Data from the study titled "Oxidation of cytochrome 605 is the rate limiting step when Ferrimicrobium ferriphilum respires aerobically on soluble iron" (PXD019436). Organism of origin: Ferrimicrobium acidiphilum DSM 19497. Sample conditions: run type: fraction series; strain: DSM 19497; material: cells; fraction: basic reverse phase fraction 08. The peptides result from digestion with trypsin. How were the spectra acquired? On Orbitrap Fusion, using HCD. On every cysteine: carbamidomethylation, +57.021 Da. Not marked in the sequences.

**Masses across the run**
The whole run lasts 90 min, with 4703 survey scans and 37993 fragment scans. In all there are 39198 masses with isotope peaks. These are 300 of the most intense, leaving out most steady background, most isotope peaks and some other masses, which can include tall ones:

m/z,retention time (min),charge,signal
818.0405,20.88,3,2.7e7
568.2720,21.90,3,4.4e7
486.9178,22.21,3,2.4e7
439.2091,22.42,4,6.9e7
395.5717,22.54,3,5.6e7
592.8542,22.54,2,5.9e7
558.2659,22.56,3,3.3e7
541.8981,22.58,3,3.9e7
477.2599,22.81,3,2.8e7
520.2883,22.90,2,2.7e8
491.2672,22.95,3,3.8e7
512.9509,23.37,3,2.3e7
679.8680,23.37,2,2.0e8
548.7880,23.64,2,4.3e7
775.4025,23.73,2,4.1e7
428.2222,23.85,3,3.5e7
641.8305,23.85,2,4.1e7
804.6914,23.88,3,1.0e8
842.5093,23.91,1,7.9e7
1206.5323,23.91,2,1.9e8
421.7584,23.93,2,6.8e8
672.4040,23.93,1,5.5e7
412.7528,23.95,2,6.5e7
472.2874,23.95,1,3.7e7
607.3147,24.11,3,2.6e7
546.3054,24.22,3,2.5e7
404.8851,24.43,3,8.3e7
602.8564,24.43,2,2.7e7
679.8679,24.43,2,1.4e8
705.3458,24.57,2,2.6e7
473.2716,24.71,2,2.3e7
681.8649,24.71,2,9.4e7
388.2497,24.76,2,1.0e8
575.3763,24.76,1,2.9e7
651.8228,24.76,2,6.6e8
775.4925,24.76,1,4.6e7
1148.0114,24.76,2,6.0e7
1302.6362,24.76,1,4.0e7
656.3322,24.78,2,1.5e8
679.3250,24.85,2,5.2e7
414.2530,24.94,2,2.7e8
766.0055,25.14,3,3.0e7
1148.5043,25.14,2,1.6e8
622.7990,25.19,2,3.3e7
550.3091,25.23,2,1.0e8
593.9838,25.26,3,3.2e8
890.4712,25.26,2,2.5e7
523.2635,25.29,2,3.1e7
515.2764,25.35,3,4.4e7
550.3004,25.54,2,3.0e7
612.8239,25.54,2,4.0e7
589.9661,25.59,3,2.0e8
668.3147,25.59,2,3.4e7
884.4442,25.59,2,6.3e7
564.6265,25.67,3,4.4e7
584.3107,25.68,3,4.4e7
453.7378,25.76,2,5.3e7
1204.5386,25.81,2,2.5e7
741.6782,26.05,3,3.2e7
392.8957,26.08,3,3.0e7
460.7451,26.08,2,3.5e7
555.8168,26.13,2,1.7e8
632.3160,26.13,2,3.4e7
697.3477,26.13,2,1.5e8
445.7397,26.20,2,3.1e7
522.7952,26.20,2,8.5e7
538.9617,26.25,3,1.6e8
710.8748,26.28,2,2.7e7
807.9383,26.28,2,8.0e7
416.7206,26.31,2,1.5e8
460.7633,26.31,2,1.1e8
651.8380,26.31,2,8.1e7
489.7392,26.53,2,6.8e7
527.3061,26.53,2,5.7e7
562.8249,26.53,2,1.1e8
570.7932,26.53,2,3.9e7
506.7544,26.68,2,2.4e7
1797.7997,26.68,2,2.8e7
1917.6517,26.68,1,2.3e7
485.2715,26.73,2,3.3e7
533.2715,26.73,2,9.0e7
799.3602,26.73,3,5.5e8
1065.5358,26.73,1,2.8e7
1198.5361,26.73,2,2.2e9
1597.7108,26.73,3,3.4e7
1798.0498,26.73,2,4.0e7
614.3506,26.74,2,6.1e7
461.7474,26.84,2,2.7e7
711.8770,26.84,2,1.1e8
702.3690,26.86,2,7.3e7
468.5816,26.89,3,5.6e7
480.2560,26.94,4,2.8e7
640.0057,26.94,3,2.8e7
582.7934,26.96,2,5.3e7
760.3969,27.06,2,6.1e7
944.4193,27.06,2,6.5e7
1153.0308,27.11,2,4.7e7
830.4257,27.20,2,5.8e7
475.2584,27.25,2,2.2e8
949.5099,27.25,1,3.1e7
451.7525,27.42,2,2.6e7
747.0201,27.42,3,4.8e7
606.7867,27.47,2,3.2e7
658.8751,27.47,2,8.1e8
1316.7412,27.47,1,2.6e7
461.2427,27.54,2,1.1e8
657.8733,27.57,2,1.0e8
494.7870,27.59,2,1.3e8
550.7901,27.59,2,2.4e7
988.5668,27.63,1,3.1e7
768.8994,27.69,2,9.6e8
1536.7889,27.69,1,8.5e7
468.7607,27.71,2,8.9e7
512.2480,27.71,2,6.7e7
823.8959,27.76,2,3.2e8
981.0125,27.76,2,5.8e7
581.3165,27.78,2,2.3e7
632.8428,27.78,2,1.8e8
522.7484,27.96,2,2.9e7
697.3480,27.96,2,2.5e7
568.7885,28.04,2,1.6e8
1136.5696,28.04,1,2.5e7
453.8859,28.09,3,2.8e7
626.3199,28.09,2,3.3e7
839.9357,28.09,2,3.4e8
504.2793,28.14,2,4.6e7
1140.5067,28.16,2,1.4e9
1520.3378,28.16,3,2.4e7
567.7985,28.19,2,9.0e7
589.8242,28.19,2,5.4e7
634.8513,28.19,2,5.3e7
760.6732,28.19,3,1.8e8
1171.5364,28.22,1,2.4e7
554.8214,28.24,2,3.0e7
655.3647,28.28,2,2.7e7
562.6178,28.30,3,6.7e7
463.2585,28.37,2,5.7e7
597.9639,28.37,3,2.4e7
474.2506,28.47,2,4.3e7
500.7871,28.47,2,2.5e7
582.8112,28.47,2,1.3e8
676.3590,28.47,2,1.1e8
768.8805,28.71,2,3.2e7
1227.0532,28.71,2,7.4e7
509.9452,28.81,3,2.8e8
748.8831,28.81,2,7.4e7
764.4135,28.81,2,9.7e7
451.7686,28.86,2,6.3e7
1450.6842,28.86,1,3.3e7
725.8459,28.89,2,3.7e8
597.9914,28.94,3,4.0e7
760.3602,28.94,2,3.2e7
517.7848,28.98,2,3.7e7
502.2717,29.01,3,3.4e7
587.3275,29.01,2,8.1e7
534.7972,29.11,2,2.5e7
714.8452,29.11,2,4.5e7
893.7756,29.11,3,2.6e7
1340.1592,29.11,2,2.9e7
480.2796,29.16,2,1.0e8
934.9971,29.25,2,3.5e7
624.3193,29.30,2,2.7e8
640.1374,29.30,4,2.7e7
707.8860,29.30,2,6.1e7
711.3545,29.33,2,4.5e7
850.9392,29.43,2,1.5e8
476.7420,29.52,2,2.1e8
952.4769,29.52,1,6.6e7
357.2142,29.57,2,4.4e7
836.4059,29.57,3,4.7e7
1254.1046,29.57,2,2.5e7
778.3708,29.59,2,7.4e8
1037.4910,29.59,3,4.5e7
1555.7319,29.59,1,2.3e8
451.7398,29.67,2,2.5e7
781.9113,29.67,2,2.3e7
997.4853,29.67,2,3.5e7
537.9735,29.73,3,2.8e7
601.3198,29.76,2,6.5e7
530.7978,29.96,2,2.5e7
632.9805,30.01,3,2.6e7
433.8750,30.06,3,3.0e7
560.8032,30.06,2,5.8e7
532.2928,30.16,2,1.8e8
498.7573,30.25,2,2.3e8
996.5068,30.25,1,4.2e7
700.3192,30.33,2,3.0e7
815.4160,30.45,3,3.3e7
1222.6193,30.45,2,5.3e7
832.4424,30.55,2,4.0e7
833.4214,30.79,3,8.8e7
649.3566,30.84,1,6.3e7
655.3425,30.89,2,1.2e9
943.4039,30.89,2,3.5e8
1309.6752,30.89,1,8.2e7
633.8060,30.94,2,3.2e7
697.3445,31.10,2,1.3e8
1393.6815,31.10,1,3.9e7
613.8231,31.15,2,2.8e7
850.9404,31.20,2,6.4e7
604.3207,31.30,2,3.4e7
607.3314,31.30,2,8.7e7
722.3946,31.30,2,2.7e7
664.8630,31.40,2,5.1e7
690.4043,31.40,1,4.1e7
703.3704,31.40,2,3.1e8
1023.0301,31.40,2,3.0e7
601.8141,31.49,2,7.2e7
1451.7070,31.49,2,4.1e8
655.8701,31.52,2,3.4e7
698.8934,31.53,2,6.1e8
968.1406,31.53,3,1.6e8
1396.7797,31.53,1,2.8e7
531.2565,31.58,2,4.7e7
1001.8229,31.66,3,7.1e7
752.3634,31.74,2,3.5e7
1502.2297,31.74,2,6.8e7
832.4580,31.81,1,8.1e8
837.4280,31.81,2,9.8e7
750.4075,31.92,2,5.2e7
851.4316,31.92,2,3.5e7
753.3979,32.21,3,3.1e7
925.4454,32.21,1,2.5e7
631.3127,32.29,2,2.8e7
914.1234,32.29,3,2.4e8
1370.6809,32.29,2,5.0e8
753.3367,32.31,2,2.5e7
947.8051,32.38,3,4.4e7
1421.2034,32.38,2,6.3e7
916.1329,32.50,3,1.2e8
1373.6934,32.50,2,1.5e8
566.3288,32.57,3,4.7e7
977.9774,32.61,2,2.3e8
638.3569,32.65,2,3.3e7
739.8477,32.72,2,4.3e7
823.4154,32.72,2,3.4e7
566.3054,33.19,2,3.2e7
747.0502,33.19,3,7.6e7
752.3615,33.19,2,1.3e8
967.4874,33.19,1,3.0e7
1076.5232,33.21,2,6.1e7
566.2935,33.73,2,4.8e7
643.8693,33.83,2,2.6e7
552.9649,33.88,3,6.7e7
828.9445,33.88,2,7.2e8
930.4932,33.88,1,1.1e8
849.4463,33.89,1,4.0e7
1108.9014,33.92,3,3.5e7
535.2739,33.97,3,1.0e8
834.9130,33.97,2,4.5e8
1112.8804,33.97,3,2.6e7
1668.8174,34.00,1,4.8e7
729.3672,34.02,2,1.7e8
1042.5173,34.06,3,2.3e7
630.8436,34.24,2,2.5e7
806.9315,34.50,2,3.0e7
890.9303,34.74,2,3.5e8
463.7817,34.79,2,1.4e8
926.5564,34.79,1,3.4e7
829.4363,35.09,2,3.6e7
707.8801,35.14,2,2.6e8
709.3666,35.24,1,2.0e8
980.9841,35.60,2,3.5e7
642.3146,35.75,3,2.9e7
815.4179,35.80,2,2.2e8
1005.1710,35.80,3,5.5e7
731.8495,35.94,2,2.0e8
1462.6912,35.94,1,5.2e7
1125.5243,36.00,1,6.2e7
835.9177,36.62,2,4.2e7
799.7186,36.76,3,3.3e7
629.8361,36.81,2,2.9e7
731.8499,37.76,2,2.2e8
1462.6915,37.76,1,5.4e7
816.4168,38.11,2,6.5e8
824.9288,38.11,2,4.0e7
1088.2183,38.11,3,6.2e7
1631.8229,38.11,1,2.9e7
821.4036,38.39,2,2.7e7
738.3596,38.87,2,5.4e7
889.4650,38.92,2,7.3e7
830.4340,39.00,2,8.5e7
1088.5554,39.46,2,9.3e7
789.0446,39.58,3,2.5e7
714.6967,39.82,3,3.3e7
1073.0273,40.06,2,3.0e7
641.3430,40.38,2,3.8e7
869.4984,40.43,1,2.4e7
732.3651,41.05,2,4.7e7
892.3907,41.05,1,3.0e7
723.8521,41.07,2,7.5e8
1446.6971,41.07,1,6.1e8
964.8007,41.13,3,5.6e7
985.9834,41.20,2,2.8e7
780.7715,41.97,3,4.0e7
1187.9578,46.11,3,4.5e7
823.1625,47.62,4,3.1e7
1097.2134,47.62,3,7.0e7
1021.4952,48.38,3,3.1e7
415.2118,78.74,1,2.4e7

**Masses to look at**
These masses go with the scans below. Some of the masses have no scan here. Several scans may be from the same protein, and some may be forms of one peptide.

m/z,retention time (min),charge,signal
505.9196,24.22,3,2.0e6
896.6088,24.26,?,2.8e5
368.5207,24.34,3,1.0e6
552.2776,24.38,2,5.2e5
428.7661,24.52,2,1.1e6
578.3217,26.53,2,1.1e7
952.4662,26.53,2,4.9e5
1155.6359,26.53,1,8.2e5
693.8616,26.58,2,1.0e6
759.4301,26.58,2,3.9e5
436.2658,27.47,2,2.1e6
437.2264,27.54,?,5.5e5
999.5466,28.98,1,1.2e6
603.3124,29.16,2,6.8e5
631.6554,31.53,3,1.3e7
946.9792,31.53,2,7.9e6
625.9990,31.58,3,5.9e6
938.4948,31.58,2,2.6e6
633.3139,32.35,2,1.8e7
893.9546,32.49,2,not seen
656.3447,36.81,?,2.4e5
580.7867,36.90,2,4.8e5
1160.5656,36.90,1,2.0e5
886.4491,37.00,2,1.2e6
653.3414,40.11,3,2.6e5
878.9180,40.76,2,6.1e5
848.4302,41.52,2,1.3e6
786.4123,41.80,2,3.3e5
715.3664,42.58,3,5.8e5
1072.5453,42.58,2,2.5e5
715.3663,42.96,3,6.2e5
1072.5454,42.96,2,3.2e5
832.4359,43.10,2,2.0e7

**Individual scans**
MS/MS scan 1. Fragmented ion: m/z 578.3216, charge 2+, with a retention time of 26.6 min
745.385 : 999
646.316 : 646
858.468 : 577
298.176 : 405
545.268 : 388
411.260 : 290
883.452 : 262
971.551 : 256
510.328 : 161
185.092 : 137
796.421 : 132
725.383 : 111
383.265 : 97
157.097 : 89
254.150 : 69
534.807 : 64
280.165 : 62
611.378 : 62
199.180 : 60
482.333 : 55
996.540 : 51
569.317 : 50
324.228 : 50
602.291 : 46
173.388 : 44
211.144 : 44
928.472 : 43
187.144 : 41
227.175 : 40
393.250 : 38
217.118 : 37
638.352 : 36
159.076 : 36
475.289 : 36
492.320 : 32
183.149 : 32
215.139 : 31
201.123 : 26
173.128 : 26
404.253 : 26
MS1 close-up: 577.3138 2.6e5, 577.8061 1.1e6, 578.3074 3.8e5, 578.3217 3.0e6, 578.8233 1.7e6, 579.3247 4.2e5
Matched peaks: 545.27 [y(5)], 646.32 [y(6) +T], 745.39 [y(7) +V], 858.47 [y(8) +L], 971.55 [y(9) +L], 534.81 [y(10)++ +P], 185.09 [b(2) +SP], 298.18 [b(3) +L], 411.26 [b(4) +L], 510.33 [b(5) +V], 611.38 [b(6) +T], 280.17 [b(3)-H2O], 393.25 [b(4)-H2O], 492.32 [b(5)-H2O], 157.10 [a(2)], 383.27 [a(4)], 482.33 [a(5)], 569.32 [precursor-H2O++], 173.13 [internal-VT-CO], 183.15 [internal-PL-CO], 199.18 [internal-LL-CO], 201.12 [internal-VT], 211.14 [internal-PL], 227.18 [internal-LL], 324.23 [internal-PLL]
Putative peptide: SPLLVTPGSER
Confidence in the match: 0.99
From: aconitate hydratase (acoA3, A0A0D8FRU2)

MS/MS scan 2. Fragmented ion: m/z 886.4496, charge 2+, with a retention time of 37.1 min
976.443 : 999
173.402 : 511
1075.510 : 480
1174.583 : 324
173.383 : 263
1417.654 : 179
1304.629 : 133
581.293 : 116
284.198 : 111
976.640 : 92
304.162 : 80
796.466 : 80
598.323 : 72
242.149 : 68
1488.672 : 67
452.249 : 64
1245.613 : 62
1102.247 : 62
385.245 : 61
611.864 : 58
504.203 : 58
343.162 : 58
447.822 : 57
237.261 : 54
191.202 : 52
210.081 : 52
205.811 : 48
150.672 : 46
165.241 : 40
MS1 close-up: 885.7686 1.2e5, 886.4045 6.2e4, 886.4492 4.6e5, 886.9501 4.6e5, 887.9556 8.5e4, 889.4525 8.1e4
Matched peaks: 304.16 [y(2) +ER], 976.44 [y(8)], 1075.51 [y(9) +V], 1174.58 [y(10) +V], 1417.65 [y(12) +NE], 284.20 [b(3) +IGL], 598.32 [b(6) +ANE], 796.47 [b(8) +VV], 452.25 [b(5)-NH3], 581.29 [b(6)-NH3], 242.15 [internal-GLA], 343.16 [internal-NEV]
Putative peptide: IGLANEVVPSQ(deam)LMDER
Confidence in the match: 0.80
From: Putative polyketide biosynthesis enoyl-CoA hydratase PksH (pksH, A0A0D8FW65), if the peptide is right

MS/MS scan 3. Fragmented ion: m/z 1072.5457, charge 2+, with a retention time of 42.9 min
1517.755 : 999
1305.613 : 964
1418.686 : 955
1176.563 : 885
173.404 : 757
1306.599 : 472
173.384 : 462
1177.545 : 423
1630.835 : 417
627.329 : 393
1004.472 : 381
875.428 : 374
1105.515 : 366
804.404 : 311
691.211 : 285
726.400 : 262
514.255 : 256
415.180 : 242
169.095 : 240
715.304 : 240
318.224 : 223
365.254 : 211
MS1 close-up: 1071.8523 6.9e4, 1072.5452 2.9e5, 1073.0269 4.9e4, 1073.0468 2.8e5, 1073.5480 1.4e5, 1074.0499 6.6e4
Matched peaks: 804.40 [y(8)], 875.43 [y(9) +A], 1004.47 [y(10) +E], 1105.52 [y(11) +T], 1176.56 [y(12) +A], 1305.61 [y(13) +E], 1418.69 [y(14) +I], 1517.76 [y(15) +V], 1630.84 [y(16) +I], 415.18 [b(4)], 514.26 [b(5) +V], 627.33 [b(6) +I], 726.40 [b(7) +V]
Putative peptide: Q(deam)GLDVIVIEATEATAQAGSNR
Confidence in the match: 0.90
From: 3-hydroxybutyryl-CoA dehydrogenase (fadB21, A0A0D8FYK9)

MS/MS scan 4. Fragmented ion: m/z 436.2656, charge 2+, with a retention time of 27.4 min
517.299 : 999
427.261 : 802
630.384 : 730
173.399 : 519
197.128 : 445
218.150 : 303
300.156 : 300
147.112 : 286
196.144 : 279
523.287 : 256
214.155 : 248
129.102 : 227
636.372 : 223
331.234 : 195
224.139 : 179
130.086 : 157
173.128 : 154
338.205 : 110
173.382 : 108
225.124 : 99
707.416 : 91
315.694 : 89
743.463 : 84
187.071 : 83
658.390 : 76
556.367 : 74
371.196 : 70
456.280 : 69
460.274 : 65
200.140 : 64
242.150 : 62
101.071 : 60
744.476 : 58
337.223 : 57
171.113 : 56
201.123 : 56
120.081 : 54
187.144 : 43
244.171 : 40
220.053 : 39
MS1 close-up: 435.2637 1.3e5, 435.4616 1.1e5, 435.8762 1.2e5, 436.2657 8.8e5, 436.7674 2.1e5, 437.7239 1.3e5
Matched peaks: 147.11 [y(1) +K], 218.15 [y(2) +A], 331.23 [y(3) +L], 460.27 [y(4) +E], 517.30 [y(5) +G], 630.38 [y(6) +L], 315.69 [y(6)++], 743.46 [y(7) +L], 242.15 [b(2) +QL], 129.10 [y(1)-H2O], 130.09 [y(1)-NH3], 200.14 [y(2)-H2O], 201.12 [y(2)-NH3], 224.14 [b(2)-H2O], 225.12 [b(2)-NH3], 337.22 [b(3)-H2O], 338.21 [b(3)-NH3], 523.29 [b(5)-H2O], 636.37 [b(6)-H2O], 707.42 [b(7)-H2O], 101.07 [a(1)], 214.16 [a(2)], 427.26 [precursor-H2O++], 171.11 [internal-LG], 187.07 [internal-GE], 300.16 [internal-LGE]
Putative peptide: QLLGELAK
Confidence in the match: 0.99
From: ATP-dependent zinc metalloprotease FtsH (ftsH2, A0A0D8FQF6)

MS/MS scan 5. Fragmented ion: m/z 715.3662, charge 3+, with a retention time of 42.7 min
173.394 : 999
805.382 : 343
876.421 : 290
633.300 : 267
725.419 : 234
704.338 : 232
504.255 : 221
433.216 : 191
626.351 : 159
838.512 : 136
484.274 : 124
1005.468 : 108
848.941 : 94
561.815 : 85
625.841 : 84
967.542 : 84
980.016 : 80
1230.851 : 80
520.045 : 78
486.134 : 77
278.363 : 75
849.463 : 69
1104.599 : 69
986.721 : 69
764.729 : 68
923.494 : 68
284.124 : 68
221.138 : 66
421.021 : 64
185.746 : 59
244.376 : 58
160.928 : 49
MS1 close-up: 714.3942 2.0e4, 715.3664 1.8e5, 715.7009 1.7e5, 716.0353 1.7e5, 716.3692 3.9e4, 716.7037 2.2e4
Matched peaks: 433.22 [y(4)], 504.26 [y(5) +A], 633.30 [y(6) +Q(deam)], 704.34 [y(7) +A], 805.38 [y(8) +T], 876.42 [y(9) +A], 1005.47 [y(10) +E], 980.02 [y(19)++], 626.35 [b(6)], 725.42 [b(7) +V], 838.51 [b(8) +I], 967.54 [b(9) +E]
Putative peptide: QGLDVIVIEATEATAQ(deam)AGSNR
Confidence in the match: 0.99
From: 3-hydroxybutyryl-CoA dehydrogenase (fadB21, A0A0D8FYK9)

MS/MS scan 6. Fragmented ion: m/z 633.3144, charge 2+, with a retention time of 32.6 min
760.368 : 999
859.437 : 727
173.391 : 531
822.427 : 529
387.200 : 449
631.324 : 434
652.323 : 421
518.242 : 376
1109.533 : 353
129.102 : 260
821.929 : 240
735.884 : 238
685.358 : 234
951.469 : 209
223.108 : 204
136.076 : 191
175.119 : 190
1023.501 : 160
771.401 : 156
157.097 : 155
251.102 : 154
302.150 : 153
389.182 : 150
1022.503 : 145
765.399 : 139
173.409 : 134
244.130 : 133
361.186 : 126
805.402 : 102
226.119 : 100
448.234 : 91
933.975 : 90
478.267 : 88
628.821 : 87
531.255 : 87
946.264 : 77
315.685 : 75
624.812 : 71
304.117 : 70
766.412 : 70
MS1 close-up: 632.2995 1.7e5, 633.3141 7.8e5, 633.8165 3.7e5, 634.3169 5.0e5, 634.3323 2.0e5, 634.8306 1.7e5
Matched peaks: 175.12 [y(1) +R], 387.20 [y(3) +PD], 518.24 [y(4) +M], 631.32 [y(5) +L], 760.37 [y(6) +E], 859.44 [y(7) +V], 1022.50 [y(8) +Y], 1109.53 [y(9) +S], 157.10 [b(2) +GV], 244.13 [b(3) +S], 226.12 [b(3)-H2O], 389.18 [b(4)-H2O], 129.10 [a(2)], 223.11 [internal-SY-CO], 251.10 [internal-SY], 136.08 [imm. Y], 1023.50 [y(8) 13C]
Putative peptide: GVSYVELMPDR
Confidence in the match: 0.99
From: aconitate hydratase (acoA3, A0A0D8FRU2)

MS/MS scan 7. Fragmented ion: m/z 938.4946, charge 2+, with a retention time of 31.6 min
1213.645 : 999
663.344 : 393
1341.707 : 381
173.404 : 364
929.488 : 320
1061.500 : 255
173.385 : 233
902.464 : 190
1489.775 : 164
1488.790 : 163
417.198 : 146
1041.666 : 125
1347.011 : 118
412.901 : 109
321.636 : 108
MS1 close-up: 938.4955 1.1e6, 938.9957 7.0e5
Matched peaks: 902.46 [y(8)], 1213.65 [y(11) +PTL], 1341.71 [y(13) +GA], 1488.79 [y(14) +F], 663.34 [b(7)], 929.49 [precursor-H2O++]
Putative peptide: KGTTFGAPTLGEVELAER
Confidence in the match: 0.60
From: Glutamate-1-semialdehyde 2,1-aminomutase (hemL, A0A0D8FXG7), if the peptide is right

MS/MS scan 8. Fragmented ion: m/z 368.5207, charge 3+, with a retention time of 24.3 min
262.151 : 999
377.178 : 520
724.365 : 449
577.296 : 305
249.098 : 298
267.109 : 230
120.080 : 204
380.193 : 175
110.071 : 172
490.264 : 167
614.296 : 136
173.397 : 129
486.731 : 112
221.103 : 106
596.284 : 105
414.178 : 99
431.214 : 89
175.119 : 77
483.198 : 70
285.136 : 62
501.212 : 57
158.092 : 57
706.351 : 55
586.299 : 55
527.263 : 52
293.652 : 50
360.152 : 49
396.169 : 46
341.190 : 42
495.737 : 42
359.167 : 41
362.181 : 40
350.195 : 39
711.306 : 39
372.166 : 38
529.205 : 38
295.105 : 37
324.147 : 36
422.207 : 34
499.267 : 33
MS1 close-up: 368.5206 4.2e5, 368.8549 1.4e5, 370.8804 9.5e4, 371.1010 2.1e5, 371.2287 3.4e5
Matched peaks: 175.12 [y(1) +R], 262.15 [y(2) +S], 377.18 [y(3) +D], 490.26 [y(4) +L], 577.30 [y(5) +S], 724.37 [y(6) +F], 431.21 [y(7)++ +H], 495.74 [y(8)++ +E], 380.19 [b(3) +LEH], 527.26 [b(4) +F], 614.30 [b(5) +S], 158.09 [y(1)-NH3], 359.17 [y(3)-H2O], 360.15 [y(3)-NH3], 706.35 [y(6)-H2O], 422.21 [y(7)-H2O++], 486.73 [y(8)-H2O++], 362.18 [b(3)-H2O], 596.28 [b(5)-H2O], 499.27 [a(4)], 586.30 [a(5)], 249.10 [internal-EH-H2O], 267.11 [internal-EH], 285.14 [internal-HF], 372.17 [internal-HFS], 396.17 [internal-EHF-H2O], 414.18 [internal-EHF], 501.21 [internal-EHFS], 110.07 [imm. H], 120.08 [imm. F]
Putative peptide: LEHFSLDSR
Confidence in the match: 0.99
From: UvrABC system protein A (uvrA, A0A0D8FX64)

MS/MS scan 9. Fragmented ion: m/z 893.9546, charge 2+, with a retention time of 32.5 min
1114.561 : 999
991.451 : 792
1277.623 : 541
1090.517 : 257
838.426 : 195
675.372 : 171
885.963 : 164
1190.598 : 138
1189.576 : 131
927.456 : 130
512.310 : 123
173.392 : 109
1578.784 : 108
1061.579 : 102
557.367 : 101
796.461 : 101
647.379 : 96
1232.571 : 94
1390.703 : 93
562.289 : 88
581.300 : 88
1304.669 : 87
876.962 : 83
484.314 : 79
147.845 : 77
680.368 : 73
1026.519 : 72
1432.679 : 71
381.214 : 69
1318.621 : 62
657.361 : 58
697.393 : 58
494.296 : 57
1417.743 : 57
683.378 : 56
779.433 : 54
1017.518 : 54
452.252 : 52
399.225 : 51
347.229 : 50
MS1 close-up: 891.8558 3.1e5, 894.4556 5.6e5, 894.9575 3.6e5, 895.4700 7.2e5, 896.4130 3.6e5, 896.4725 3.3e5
Matched peaks: 991.45 [y(8)], 1090.52 [y(9) +V], 1189.58 [y(10) +V], 1318.62 [y(11) +E], 1432.68 [y(12) +N], 697.39 [b(7)], 796.46 [b(8) +V], 927.46 [y(8)-CH4SO], 1026.52 [y(9)-CH4SO], 452.25 [b(5)-NH3], 581.30 [b(6)-NH3], 680.37 [b(7)-NH3], 779.43 [b(8)-NH3]
Putative peptide: IGLANEVVPSQLM(ox)DER
Confidence in the match: 0.90
From: Putative polyketide biosynthesis enoyl-CoA hydratase PksH (pksH, A0A0D8FW65)

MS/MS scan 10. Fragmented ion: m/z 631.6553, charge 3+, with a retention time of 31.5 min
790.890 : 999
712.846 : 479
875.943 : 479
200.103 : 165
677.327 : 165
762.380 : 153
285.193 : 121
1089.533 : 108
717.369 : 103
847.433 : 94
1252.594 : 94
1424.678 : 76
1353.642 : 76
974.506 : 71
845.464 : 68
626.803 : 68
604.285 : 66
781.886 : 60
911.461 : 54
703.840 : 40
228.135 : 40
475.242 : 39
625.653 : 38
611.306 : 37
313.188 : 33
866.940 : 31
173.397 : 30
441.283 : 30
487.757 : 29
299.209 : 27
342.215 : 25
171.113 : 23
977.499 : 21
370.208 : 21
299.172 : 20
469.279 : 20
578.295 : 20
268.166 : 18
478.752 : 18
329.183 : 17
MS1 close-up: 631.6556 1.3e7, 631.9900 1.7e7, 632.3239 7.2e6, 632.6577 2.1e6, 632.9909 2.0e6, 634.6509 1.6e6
Matched peaks: 475.24 [y(3) +NWR], 604.29 [y(4) +E], 717.37 [y(5) +L], 845.46 [y(6) +K], 974.51 [y(7) +E], 487.76 [y(7)++], 1089.53 [y(8) +D], 1252.59 [y(9) +Y], 626.80 [y(9)++], 1353.64 [y(10) +T], 677.33 [y(10)++], 1424.68 [y(11) +A], 712.85 [y(11)++], 762.38 [y(12)++ +V], 790.89 [y(13)++ +G], 847.43 [y(14)++ +L], 875.94 [y(15)++ +G], 911.46 [y(16)++ +A], 200.10 [b(3) +AAG], 313.19 [b(4) +L], 370.21 [b(5) +G], 469.28 [b(6) +V], 478.75 [y(7)-H2O++], 703.84 [y(11)-H2O++], 781.89 [y(13)-H2O++], 866.94 [y(15)-H2O++], 285.19 [a(4)], 342.22 [a(5)], 441.28 [a(6)], 625.65 [precursor-H2O+++], 171.11 [internal-GL], 228.14 [internal-GLG], 299.17 [internal-AGLG], 329.18 [internal-GVAT]
Putative peptide: AAGLGVATYDEKLENWR
Confidence in the match: 0.99
From: p-aminobenzoate N-oxygenase AurF (FEAC_14740, A0A0D8FUP8)

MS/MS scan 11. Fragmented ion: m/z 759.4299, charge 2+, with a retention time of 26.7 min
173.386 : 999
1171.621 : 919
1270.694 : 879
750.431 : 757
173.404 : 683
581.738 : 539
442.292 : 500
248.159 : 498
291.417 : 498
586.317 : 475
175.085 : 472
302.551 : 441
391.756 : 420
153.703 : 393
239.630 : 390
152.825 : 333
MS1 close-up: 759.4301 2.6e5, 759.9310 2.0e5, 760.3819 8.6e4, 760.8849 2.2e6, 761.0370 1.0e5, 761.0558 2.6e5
Matched peaks: 248.16 [y(2) +TK], 1171.62 [b(11)], 586.32 [b(11)++], 1270.69 [b(12) +V], 750.43 [precursor-H2O++]
Putative peptide: RLIESTETALGVTK
Confidence in the match: 0.30
From: UvrABC system protein A (uvrA, A0A0D8FX64), if the peptide is right

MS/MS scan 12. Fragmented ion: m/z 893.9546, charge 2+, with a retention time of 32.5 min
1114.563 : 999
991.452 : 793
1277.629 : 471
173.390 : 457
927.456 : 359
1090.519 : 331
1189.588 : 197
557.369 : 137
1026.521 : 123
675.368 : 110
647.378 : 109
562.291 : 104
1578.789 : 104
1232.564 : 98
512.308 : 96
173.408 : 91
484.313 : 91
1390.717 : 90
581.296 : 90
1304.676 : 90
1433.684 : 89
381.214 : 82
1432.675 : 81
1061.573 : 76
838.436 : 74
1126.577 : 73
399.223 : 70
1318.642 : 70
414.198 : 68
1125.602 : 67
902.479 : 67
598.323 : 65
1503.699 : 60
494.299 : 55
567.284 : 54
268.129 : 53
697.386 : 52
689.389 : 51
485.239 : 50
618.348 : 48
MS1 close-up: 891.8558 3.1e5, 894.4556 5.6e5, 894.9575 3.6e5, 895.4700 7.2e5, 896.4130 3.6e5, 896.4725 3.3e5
Same precursor as scan 9 and at about the same time. Shared peaks include that scan's b(7), y(8), y(9), y(10), y(11) and y(12).
Matched peaks: 991.45 [y(8)], 1090.52 [y(9) +V], 1189.59 [y(10) +V], 1318.64 [y(11) +E], 1432.68 [y(12) +N], 1503.70 [y(13) +A], 598.32 [b(6)], 697.39 [b(7) +V], 927.46 [y(8)-CH4SO], 1026.52 [y(9)-CH4SO], 581.30 [b(6)-NH3], 414.20 [internal-ANEV], 1433.68 [y(12) 13C]
Putative peptide: IGLANEVVPSQLM(ox)DER
Confidence in the match: 0.90
From: Putative polyketide biosynthesis enoyl-CoA hydratase PksH (pksH, A0A0D8FW65)

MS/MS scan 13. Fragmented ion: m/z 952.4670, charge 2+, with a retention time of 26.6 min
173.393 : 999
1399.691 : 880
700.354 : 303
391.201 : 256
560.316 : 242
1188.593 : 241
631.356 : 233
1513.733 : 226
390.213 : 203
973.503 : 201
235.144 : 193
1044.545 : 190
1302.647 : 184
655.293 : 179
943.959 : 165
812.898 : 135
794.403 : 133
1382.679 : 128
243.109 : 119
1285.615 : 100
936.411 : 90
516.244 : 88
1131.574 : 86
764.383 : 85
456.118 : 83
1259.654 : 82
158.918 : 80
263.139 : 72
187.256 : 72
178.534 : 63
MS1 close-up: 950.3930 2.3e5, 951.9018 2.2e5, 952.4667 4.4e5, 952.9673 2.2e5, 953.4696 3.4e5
Matched peaks: 390.21 [y(3) +TNR], 560.32 [y(5) +GI], 631.36 [y(6) +A], 973.50 [y(9) +NDI], 1044.55 [y(10) +A], 1131.57 [y(11) +S], 1188.59 [y(12) +G], 1302.65 [y(13) +N], 1399.69 [y(14) +P], 700.35 [y(14)++], 1513.73 [y(15) +N], 263.14 [b(2) +YV], 391.20 [b(3) +Q], 1285.62 [y(13)-NH3], 1382.68 [y(14)-NH3], 812.90 [y(16)-NH3++], 235.14 [a(2)], 943.96 [precursor-NH3++], 243.11 [internal-QN]
Putative peptide: YVQNPNGSANDIAGITNR
Confidence in the match: 0.99
From: Phosphoribosylformylglycinamidine synthase subunit PurQ (purQ, A0A0D8FYA0)

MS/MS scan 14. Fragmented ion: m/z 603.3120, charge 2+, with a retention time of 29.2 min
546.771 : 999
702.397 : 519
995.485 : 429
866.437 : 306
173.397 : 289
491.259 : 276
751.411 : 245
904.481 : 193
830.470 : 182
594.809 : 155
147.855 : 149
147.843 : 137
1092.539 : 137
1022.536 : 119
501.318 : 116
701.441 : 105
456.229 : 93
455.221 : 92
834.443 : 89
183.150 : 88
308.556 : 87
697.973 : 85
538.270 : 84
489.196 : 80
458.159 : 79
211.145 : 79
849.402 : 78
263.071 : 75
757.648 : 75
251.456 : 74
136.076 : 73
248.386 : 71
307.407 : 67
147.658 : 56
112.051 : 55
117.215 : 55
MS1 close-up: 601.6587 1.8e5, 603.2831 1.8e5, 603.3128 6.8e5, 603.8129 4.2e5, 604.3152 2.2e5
Matched peaks: 491.26 [y(4)], 751.41 [y(6) +FI], 866.44 [y(7) +D], 995.49 [y(8) +E], 1092.54 [y(9) +P], 546.77 [y(9)++], 211.15 [b(2) +LP], 455.22 [b(4) +ED], 183.15 [a(2)], 594.81 [precursor-NH3++]
Putative peptide: LPEDFISTQR
Confidence in the match: 0.99
From: p-aminobenzoate N-oxygenase AurF (FEAC_14740, A0A0D8FUP8)

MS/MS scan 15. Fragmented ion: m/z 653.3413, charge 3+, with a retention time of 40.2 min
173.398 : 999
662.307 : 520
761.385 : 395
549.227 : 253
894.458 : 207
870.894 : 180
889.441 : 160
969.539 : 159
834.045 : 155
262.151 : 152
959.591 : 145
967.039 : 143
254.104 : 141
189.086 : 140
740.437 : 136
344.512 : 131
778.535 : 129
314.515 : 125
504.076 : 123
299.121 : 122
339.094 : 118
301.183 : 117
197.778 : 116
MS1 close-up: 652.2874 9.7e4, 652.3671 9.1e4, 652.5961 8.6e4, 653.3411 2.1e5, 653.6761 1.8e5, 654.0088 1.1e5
Matched peaks: 262.15 [y(2) +SR], 549.23 [y(5) +DGD], 662.31 [y(6) +I], 761.39 [y(7) +V], 889.44 [y(8) +Q]
Putative peptide: LEEAIALVETQVIDGDSR
Confidence in the match: 0.90
From: SPBc2 prophage-derived glycosyltransferase SunS (sunS2, A0A0D8FQT3)

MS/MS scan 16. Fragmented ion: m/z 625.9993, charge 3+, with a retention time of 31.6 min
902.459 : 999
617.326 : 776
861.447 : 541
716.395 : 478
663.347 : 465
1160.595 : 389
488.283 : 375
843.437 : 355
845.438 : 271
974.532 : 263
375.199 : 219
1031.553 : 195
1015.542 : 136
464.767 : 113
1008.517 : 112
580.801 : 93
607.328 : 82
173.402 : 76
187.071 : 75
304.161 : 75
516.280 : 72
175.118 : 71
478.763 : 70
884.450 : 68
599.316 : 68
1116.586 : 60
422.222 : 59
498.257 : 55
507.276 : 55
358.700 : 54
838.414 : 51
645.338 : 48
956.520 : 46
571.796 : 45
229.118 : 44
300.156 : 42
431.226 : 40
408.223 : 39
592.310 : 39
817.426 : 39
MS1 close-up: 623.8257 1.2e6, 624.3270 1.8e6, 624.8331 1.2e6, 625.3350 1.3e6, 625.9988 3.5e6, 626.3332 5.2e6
Matched peaks: 175.12 [y(1) +R], 304.16 [y(2) +E], 375.20 [y(3) +A], 488.28 [y(4) +L], 617.33 [y(5) +E], 716.40 [y(6) +V], 358.70 [y(6)++], 845.44 [y(7) +E], 902.46 [y(8) +G], 1015.54 [y(9) +L], 1116.59 [y(10) +T], 607.33 [y(11)++ +P], 592.31 [b(6)], 663.35 [b(7) +A], 861.45 [b(9) +PT], 431.23 [b(9)++], 974.53 [b(10) +L], 1031.55 [b(11) +G], 516.28 [b(11)++], 1160.60 [b(12) +E], 580.80 [b(12)++], 599.32 [y(5)-H2O], 884.45 [y(8)-H2O], 645.34 [b(7)-H2O], 843.44 [b(9)-H2O], 422.22 [b(9)-H2O++], 956.52 [b(10)-H2O], 478.76 [b(10)-H2O++], 507.28 [b(11)-H2O++], 571.80 [b(12)-H2O++], 187.07 [internal-GE], 229.12 [internal-EV], 300.16 [internal-LGE], 498.26 [internal-PTLGE]
Putative peptide: KGTTFGAPTLGEVELAER
Confidence in the match: 0.99
From: Glutamate-1-semialdehyde 2,1-aminomutase (hemL, A0A0D8FXG7)

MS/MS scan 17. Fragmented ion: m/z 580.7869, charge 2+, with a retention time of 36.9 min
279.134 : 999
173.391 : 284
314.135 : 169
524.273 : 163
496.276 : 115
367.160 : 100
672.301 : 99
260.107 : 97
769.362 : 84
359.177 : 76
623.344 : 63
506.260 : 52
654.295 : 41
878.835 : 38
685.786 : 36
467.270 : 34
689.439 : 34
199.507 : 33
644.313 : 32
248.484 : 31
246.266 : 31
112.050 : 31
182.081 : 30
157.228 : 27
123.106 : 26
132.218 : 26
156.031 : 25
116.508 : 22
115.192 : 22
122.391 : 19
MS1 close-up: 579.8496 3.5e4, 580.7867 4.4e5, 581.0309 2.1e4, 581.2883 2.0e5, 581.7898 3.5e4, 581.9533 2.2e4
Matched peaks: 182.08 [y(1) +Y], 279.13 [y(2) +P], 260.11 [b(2) +VC], 359.18 [b(3) +V], 672.30 [b(6) +PDT], 769.36 [b(7) +P], 654.30 [b(6)-H2O], 314.14 [internal-PDT], 524.27 [internal-PDTPI]
Putative peptide: VCVPDTPIPY
Confidence in the match: 0.99
From: Acetoin:2,6-dichlorophenolindophenol oxidoreductase subunit beta (acoB, A0A0D8FYN8)

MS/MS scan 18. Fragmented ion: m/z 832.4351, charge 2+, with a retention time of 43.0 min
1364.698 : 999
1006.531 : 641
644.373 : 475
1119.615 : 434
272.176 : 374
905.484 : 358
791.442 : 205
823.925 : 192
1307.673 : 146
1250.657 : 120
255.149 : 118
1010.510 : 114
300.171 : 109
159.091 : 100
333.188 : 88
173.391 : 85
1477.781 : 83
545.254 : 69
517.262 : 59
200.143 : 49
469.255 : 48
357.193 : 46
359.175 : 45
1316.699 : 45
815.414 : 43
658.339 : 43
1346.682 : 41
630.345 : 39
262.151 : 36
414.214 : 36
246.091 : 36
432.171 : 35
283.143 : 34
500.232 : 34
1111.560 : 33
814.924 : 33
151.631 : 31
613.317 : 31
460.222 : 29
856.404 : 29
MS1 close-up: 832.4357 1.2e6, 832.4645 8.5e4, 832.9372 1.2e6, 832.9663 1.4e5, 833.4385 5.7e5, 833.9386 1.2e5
Matched peaks: 262.15 [y(2) +SR], 333.19 [y(3) +A], 644.37 [y(6) +PTI], 791.44 [y(7) +F], 905.48 [y(8) +N], 1006.53 [y(9) +T], 1119.62 [y(10) +L], 1250.66 [y(11) +M], 1307.67 [y(12) +G], 1364.70 [y(13) +G], 1477.78 [y(14) +L], 300.17 [b(2) +WL], 357.19 [b(3) +G], 414.21 [b(4) +G], 545.25 [b(5) +M], 658.34 [b(6) +L], 1346.68 [y(13)-H2O], 856.40 [b(8)-NH3], 272.18 [a(2)], 517.26 [a(5)], 630.35 [a(6)], 823.93 [precursor-NH3++], 246.09 [internal-GGM], 359.18 [internal-LGGM], 460.22 [internal-MLTN], 159.09 [imm. W]
Putative peptide: WLGGMLTNFPTIASR
Confidence in the match: 0.99
From: Small ribosomal subunit protein uS2 (rpsB, A0A0D8FWS9)

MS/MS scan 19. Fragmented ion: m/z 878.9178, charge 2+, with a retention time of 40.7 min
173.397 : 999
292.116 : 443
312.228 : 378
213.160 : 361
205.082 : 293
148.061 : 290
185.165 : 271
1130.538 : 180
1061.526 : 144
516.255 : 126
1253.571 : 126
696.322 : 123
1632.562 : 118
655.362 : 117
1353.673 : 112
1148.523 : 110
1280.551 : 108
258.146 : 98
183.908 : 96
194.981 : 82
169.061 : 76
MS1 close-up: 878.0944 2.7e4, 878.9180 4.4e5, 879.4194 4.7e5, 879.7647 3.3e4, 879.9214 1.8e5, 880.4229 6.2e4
Matched peaks: 148.06 [y(1) +E], 205.08 [y(2) +G], 292.12 [y(3) +S], 696.32 [y(7)], 213.16 [b(2) +LV], 312.23 [b(3) +V], 655.36 [b(6) +VDE], 1061.53 [b(9) +DYQ], 1130.54 [b(10)-H2O], 185.17 [a(2)], 258.15 [internal-GLS]
Putative peptide: LVVVDEDYQSFGLSGE
Confidence in the match: 0.90
From: Acetoin:2,6-dichlorophenolindophenol oxidoreductase subunit beta (acoB, A0A0D8FYN8)

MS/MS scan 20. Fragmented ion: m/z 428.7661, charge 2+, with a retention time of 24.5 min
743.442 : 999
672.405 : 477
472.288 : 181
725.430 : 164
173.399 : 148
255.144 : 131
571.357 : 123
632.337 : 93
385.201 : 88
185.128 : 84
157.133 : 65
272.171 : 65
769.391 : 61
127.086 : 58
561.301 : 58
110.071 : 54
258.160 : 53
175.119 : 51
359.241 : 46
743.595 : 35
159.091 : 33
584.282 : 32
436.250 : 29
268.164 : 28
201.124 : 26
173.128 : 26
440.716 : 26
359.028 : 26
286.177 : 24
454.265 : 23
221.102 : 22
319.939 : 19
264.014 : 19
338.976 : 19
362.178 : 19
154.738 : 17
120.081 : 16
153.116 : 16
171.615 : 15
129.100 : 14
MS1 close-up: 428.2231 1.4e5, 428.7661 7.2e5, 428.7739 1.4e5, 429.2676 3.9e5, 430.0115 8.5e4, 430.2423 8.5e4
Matched peaks: 175.12 [y(1) +R], 672.41 [y(6)], 743.44 [y(7) +A], 185.13 [b(2) +LA], 725.43 [y(7)-H2O], 157.13 [a(2)]
Putative peptide: LAVLVGER
Confidence in the match: 0.70
From: ATP-dependent zinc metalloprotease FtsH (ftsH2, A0A0D8FQF6), if the peptide is right
Probable co-eluting peptide: VWVEHASDIAR/3 at m/z 428.22, with 359.24 [y(3)], 561.30 [y(5)], 632.34 [y(6)], 769.39 [y(7)]

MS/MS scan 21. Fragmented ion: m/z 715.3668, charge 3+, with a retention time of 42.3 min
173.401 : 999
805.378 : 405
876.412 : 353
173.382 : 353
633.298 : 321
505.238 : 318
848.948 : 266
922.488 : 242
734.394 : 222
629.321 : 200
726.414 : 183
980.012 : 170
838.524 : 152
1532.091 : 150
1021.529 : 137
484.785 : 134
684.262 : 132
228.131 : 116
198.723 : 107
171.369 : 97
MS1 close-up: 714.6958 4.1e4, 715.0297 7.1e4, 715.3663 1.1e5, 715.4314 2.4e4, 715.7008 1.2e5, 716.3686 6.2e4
Same precursor as scan 5 and at about the same time. A modification may sit on another residue here, which would move the fragments between the two sites. Recurring here: that scan's y(6), y(8), y(9) and y(19)++.
Matched peaks: 505.24 [y(5)], 633.30 [y(6) +Q], 805.38 [y(8) +TA], 876.41 [y(9) +A], 980.01 [y(19)++]
Putative peptide: QGLDVIVIEATEATAQAGSN(deam)R
Confidence in the match: 0.80
From: 3-hydroxybutyryl-CoA dehydrogenase (fadB21, A0A0D8FYK9), if the peptide is right

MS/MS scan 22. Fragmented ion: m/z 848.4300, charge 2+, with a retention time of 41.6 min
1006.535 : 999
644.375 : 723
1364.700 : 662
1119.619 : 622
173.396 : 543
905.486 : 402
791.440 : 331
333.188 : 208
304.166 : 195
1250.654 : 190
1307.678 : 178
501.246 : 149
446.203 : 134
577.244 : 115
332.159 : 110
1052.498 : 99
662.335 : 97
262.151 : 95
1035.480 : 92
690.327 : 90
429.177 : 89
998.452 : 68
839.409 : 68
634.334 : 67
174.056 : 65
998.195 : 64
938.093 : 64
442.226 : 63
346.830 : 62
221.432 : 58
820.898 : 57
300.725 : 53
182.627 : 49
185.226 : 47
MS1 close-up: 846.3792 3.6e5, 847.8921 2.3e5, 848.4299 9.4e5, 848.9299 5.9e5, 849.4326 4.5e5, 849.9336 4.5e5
Relative to scan 18, the neutral mass is about 31.99 Da heavier. The peaks in common include scan 18's y(6), y(7), y(8), y(9), y(10), y(11), y(12) and y(13). Shifted by that mass: scan 18's b(2) to 332.16, b(4) to 446.20, b(5) to 577.24, b(6) to 690.33.
Matched peaks: 262.15 [y(2) +SR], 333.19 [y(3) +A], 644.38 [y(6) +PTI], 791.44 [y(7) +F], 905.49 [y(8) +N], 1006.54 [y(9) +T], 1119.62 [y(10) +L], 1250.65 [y(11) +M], 1307.68 [y(12) +G], 1364.70 [y(13) +G], 332.16 [b(2) +W(diox)L], 446.20 [b(4) +GG], 577.24 [b(5) +M], 690.33 [b(6) +L], 1052.50 [b(9) +TNF], 304.17 [a(2)], 662.34 [a(6)]
Putative peptide: W(diox)LGGMLTNFPTIASR
Confidence in the match: 0.90
From: Small ribosomal subunit protein uS2 (rpsB, A0A0D8FWS9)

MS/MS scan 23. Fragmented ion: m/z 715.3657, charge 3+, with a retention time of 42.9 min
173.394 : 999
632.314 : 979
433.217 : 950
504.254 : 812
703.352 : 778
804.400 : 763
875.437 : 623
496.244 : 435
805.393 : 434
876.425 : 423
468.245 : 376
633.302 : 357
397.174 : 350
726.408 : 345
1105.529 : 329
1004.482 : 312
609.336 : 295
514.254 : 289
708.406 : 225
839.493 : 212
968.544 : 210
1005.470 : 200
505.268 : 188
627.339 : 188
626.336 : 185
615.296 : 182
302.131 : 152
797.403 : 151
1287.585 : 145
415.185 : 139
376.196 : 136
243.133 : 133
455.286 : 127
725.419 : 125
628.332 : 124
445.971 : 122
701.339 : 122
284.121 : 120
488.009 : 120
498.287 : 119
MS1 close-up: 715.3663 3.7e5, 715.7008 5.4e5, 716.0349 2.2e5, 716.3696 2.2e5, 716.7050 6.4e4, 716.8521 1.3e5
Same neutral mass as scan 3, at another charge and at about the same time. Shared peaks include scan 3's b(4), b(5), b(6), b(7), y(8), y(9), y(10) and y(11).
Matched peaks: 376.20 [y(3) +SNR], 433.22 [y(4) +G], 504.25 [y(5) +A], 632.31 [y(6) +Q], 703.35 [y(7) +A], 804.40 [y(8) +T], 875.44 [y(9) +A], 1004.48 [y(10) +E], 1105.53 [y(11) +T], 415.19 [b(4)], 514.25 [b(5) +V], 627.34 [b(6) +I], 726.41 [b(7) +V], 839.49 [b(8) +I], 968.54 [b(9) +E], 701.34 [y(14)-NH3++], 397.17 [b(4)-H2O], 496.24 [b(5)-H2O], 243.13 [internal-IE], 455.29 [internal-IVIE]
Putative peptide: Q(deam)GLDVIVIEATEATAQAGSNR
Confidence in the match: 0.99
From: 3-hydroxybutyryl-CoA dehydrogenase (fadB21, A0A0D8FYK9)

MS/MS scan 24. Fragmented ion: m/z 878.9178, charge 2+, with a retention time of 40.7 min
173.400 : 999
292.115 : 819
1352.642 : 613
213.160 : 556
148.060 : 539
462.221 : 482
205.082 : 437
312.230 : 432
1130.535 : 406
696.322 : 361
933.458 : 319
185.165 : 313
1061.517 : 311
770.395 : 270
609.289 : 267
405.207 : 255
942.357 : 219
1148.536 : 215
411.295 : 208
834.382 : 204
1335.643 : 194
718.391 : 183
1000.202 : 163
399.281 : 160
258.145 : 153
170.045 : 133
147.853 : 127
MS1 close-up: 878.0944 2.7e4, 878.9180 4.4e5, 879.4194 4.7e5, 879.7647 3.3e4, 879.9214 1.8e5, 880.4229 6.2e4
Same precursor as scan 19 and at about the same time. Shared peaks include scan 19's b(2), b(3), b(9), y(1), y(2), y(3) and y(7).
Matched peaks: 148.06 [y(1) +E], 205.08 [y(2) +G], 292.12 [y(3) +S], 462.22 [y(5) +GL], 609.29 [y(6) +F], 696.32 [y(7) +S], 213.16 [b(2) +LV], 312.23 [b(3) +V], 411.30 [b(4) +V], 770.40 [b(7) +DED], 933.46 [b(8) +Y], 1061.52 [b(9) +Q], 1352.64 [b(12) +SFG], 1130.54 [b(10)-H2O], 185.17 [a(2)], 258.15 [internal-GLS]
Putative peptide: LVVVDEDYQSFGLSGE
Confidence in the match: 0.99
From: Acetoin:2,6-dichlorophenolindophenol oxidoreductase subunit beta (acoB, A0A0D8FYN8)

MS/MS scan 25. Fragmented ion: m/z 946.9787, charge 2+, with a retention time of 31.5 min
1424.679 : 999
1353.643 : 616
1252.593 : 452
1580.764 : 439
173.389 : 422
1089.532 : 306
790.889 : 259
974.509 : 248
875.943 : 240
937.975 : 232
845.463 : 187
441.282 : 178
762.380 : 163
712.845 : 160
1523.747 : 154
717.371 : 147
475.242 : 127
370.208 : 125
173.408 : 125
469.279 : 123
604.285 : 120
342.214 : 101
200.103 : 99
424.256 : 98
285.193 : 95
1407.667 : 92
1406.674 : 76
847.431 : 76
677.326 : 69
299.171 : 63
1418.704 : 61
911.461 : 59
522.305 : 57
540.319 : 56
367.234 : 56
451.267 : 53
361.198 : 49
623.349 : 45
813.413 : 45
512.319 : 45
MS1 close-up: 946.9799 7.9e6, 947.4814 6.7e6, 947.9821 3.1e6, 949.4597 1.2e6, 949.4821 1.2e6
The same neutral mass as scan 10, in a different charge state and at about the same time. Recurring here: that scan's y(10)++, y(11), y(11)++, y(12)++, y(13)++, y(14)++, y(15)++ and y(16)++.
Matched peaks: 361.20 [y(2) +WR], 475.24 [y(3) +N], 604.29 [y(4) +E], 717.37 [y(5) +L], 845.46 [y(6) +K], 974.51 [y(7) +E], 1089.53 [y(8) +D], 1252.59 [y(9) +Y], 1353.64 [y(10) +T], 677.33 [y(10)++], 1424.68 [y(11) +A], 712.85 [y(11)++], 1523.75 [y(12) +V], 762.38 [y(12)++], 1580.76 [y(13) +G], 790.89 [y(13)++], 847.43 [y(14)++ +L], 875.94 [y(15)++ +G], 911.46 [y(16)++ +A], 200.10 [b(3) +AAG], 370.21 [b(5) +LG], 469.28 [b(6) +V], 540.32 [b(7) +A], 1418.70 [b(14)], 1406.67 [y(11)-H2O], 1407.67 [y(11)-NH3], 451.27 [b(6)-H2O], 522.31 [b(7)-H2O], 623.35 [b(8)-H2O], 342.21 [a(5)], 441.28 [a(6)], 512.32 [a(7)], 937.98 [precursor-H2O++], 299.17 [internal-AGLG]
Putative peptide: AAGLGVATYDEKLENWR
Confidence in the match: 0.99
From: p-aminobenzoate N-oxygenase AurF (FEAC_14740, A0A0D8FUP8)

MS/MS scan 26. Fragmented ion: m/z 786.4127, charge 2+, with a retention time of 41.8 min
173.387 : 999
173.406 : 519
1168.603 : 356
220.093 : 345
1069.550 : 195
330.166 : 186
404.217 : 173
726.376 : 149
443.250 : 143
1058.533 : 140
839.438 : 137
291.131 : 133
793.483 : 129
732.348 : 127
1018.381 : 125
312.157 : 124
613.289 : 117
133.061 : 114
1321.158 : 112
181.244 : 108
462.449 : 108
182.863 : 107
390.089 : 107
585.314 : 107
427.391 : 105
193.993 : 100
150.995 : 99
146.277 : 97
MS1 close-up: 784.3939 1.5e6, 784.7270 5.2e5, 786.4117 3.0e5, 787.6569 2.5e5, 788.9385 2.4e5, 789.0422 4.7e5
Matched peaks: 133.06 [y(1) +N], 220.09 [y(2) +S], 291.13 [y(3) +A], 404.22 [y(4) +L], 330.17 [b(3) +LDT], 443.25 [b(4) +I], 1069.55 [b(10)], 1168.60 [b(11) +V], 312.16 [b(3)-H2O]
Putative peptide: LDTIIEDPTAVLASN
Confidence in the match: 0.99
From: 3-hydroxybutyryl-CoA dehydrogenase (fadB21, A0A0D8FYK9)

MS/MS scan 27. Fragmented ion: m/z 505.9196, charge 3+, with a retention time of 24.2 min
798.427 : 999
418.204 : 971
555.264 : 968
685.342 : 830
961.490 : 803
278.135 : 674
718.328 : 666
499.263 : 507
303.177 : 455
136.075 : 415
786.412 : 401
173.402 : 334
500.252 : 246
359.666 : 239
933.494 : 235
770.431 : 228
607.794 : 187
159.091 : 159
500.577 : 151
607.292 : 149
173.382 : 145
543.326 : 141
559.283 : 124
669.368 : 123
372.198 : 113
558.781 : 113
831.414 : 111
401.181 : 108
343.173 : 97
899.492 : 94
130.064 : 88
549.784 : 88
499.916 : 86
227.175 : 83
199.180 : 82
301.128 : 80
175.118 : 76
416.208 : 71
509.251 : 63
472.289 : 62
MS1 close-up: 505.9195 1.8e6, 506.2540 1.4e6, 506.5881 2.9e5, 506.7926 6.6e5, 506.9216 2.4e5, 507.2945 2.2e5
Matched peaks: 175.12 [y(1) +R], 303.18 [y(3) +GA], 418.20 [y(4) +N(deam)], 555.26 [y(5) +H], 278.14 [y(5)++], 718.33 [y(6) +Y], 359.67 [y(6)++], 831.41 [y(7) +L], 416.21 [y(7)++], 509.25 [y(8)++ +W], 499.26 [b(4)], 685.34 [b(5) +W], 343.17 [b(5)++], 798.43 [b(6) +L], 961.49 [b(7) +Y], 549.78 [b(8)++ +H], 607.29 [b(9)++ +N(deam)], 401.18 [y(4)-NH3], 770.43 [a(6)], 933.49 [a(7)], 499.92 [precursor-H2O+++], 500.25 [precursor-NH3+++], 301.13 [internal-YH], 136.08 [imm. Y], 159.09 [imm. W], 607.79 [b(9)++ 13C]
Putative peptide: RNVEWLYHN(deam)GAR
Confidence in the match: 0.99
From: p-aminobenzoate N-oxygenase AurF (FEAC_14740, A0A0D8FUP8)

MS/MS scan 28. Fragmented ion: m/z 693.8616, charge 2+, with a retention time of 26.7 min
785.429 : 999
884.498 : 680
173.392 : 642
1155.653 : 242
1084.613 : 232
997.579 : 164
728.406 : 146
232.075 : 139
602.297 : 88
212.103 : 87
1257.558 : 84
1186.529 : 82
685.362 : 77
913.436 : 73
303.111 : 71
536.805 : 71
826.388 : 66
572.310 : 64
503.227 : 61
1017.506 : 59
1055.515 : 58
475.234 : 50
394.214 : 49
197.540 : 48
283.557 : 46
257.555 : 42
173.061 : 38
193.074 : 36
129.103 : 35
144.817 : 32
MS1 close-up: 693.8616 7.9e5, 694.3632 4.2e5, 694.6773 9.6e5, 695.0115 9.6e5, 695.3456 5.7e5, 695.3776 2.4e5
Matched peaks: 572.31 [y(5)], 728.41 [y(7) +GV], 785.43 [y(8) +G], 884.50 [y(9) +V], 997.58 [y(10) +L], 1084.61 [y(11) +S], 1155.65 [y(12) +A], 232.08 [b(2) +AC], 303.11 [b(3) +A], 503.23 [b(5) +SL], 602.30 [b(6) +V], 475.23 [a(5)]
Putative peptide: ACASLVGGVNSPVR
Confidence in the match: 0.99
From: Glutamate-1-semialdehyde 2,1-aminomutase (hemL, A0A0D8FXG7)

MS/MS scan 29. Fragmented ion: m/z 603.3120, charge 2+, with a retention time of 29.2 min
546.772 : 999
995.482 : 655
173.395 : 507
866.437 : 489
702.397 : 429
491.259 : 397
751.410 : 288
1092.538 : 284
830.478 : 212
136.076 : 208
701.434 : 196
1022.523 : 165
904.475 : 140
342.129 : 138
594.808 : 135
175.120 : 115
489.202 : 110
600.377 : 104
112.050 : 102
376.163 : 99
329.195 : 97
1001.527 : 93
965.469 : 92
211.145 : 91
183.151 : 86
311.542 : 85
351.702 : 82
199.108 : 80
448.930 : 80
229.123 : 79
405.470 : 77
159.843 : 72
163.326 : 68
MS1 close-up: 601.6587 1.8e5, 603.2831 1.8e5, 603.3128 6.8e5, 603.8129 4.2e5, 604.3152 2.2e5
The same precursor as scan 14 and at about the same time. The peaks in common include scan 14's b(2), y(4), y(6), y(7), y(8), y(9) and y(9)++.
Matched peaks: 175.12 [y(1) +R], 491.26 [y(4) +STQ], 751.41 [y(6) +FI], 866.44 [y(7) +D], 995.48 [y(8) +E], 1092.54 [y(9) +P], 546.77 [y(9)++], 211.15 [b(2) +LP], 183.15 [a(2)], 342.13 [internal-PED], 489.20 [internal-PEDF]
Putative peptide: LPEDFISTQR
Confidence in the match: 0.99
From: p-aminobenzoate N-oxygenase AurF (FEAC_14740, A0A0D8FUP8)

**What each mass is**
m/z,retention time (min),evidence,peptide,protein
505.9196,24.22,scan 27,RNVEWLYHN(deam)GAR,p-aminobenzoate N-oxygenase AurF (A0A0D8FUP8)
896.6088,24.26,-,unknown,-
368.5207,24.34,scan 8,LEHFSLDSR,uvrA
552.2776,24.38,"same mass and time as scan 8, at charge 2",LEHFSLDSR,uvrA
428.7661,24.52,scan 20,LAVLVGER (uncertain),"ftsH2, if the peptide is right"
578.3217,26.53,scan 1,SPLLVTPGSER,acoA3
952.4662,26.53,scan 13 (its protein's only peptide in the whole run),YVQNPNGSANDIAGITNR,purQ (rests on one peptide)
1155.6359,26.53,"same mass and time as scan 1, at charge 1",SPLLVTPGSER,acoA3
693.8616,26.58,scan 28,ACASLVGGVNSPVR,hemL
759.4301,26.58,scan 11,RLIESTETALGVTK (only a guess),"uvrA, if the peptide is right"
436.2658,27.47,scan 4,QLLGELAK,ftsH2
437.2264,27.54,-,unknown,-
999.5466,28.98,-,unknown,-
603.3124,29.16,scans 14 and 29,LPEDFISTQR,p-aminobenzoate N-oxygenase AurF (A0A0D8FUP8)
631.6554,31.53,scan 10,AAGLGVATYDEKLENWR,p-aminobenzoate N-oxygenase AurF (A0A0D8FUP8)
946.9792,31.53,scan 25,AAGLGVATYDEKLENWR,p-aminobenzoate N-oxygenase AurF (A0A0D8FUP8)
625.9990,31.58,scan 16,KGTTFGAPTLGEVELAER,hemL
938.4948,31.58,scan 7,KGTTFGAPTLGEVELAER (uncertain),"hemL, if the peptide is right"
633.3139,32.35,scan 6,GVSYVELMPDR,acoA3
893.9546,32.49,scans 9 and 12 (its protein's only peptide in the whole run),IGLANEVVPSQLM(ox)DER,pksH (rests on one peptide)
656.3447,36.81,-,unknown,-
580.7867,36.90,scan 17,VCVPDTPIPY,acoB
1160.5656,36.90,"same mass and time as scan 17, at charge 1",VCVPDTPIPY,acoB
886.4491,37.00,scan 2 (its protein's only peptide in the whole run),IGLANEVVPSQ(deam)LMDER (uncertain),"pksH, if the peptide is right (rests on one peptide)"
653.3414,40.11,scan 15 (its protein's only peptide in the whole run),LEEAIALVETQVIDGDSR,sunS2 (rests on one peptide)
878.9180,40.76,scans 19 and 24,LVVVDEDYQSFGLSGE,acoB
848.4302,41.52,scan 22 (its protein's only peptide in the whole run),W(diox)LGGMLTNFPTIASR,rpsB (rests on one peptide)
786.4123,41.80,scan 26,LDTIIEDPTAVLASN,fadB21
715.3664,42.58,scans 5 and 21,QGLDVIVIEATEATAQ(deam)AGSNR,fadB21
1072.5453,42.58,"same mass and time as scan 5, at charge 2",QGLDVIVIEATEATAQ(deam)AGSNR,fadB21
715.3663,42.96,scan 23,Q(deam)GLDVIVIEATEATAQAGSNR,fadB21
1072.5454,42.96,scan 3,Q(deam)GLDVIVIEATEATAQAGSNR,fadB21
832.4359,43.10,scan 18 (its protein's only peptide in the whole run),WLGGMLTNFPTIASR,rpsB (rests on one peptide)

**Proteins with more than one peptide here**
- Scans 1 and 6: 2 peptides of aconitate hydratase (acoA3, A0A0D8FRU2). These scans cover residues 57-67 and 390-400 of its 753 residues.
- Scans 3, 5, 23 and 26: 2 peptides of 3-hydroxybutyryl-CoA dehydrogenase (fadB21, A0A0D8FYK9). These scans cover residues 24-44 and 103-117 of its 284 residues. Scan 21 may belong here too.
- Scans 10, 14, 25, 27 and 29: 3 peptides of p-aminobenzoate N-oxygenase AurF (FEAC_14740, A0A0D8FUP8). These scans cover residues 149-160, 266-275 and 283-299 of its 341 residues.
- Scans 16 and 28: 2 peptides of Glutamate-1-semialdehyde 2,1-aminomutase (hemL, A0A0D8FXG7). These scans cover residues 18-31 and 88-105 of its 433 residues. Scan 7 may belong here too.
- Scans 17, 19 and 24: 2 peptides of Acetoin:2,6-dichlorophenolindophenol oxidoreductase subunit beta (acoB, A0A0D8FYN8). These scans cover residues 277-292 and 312-321 of its 345 residues.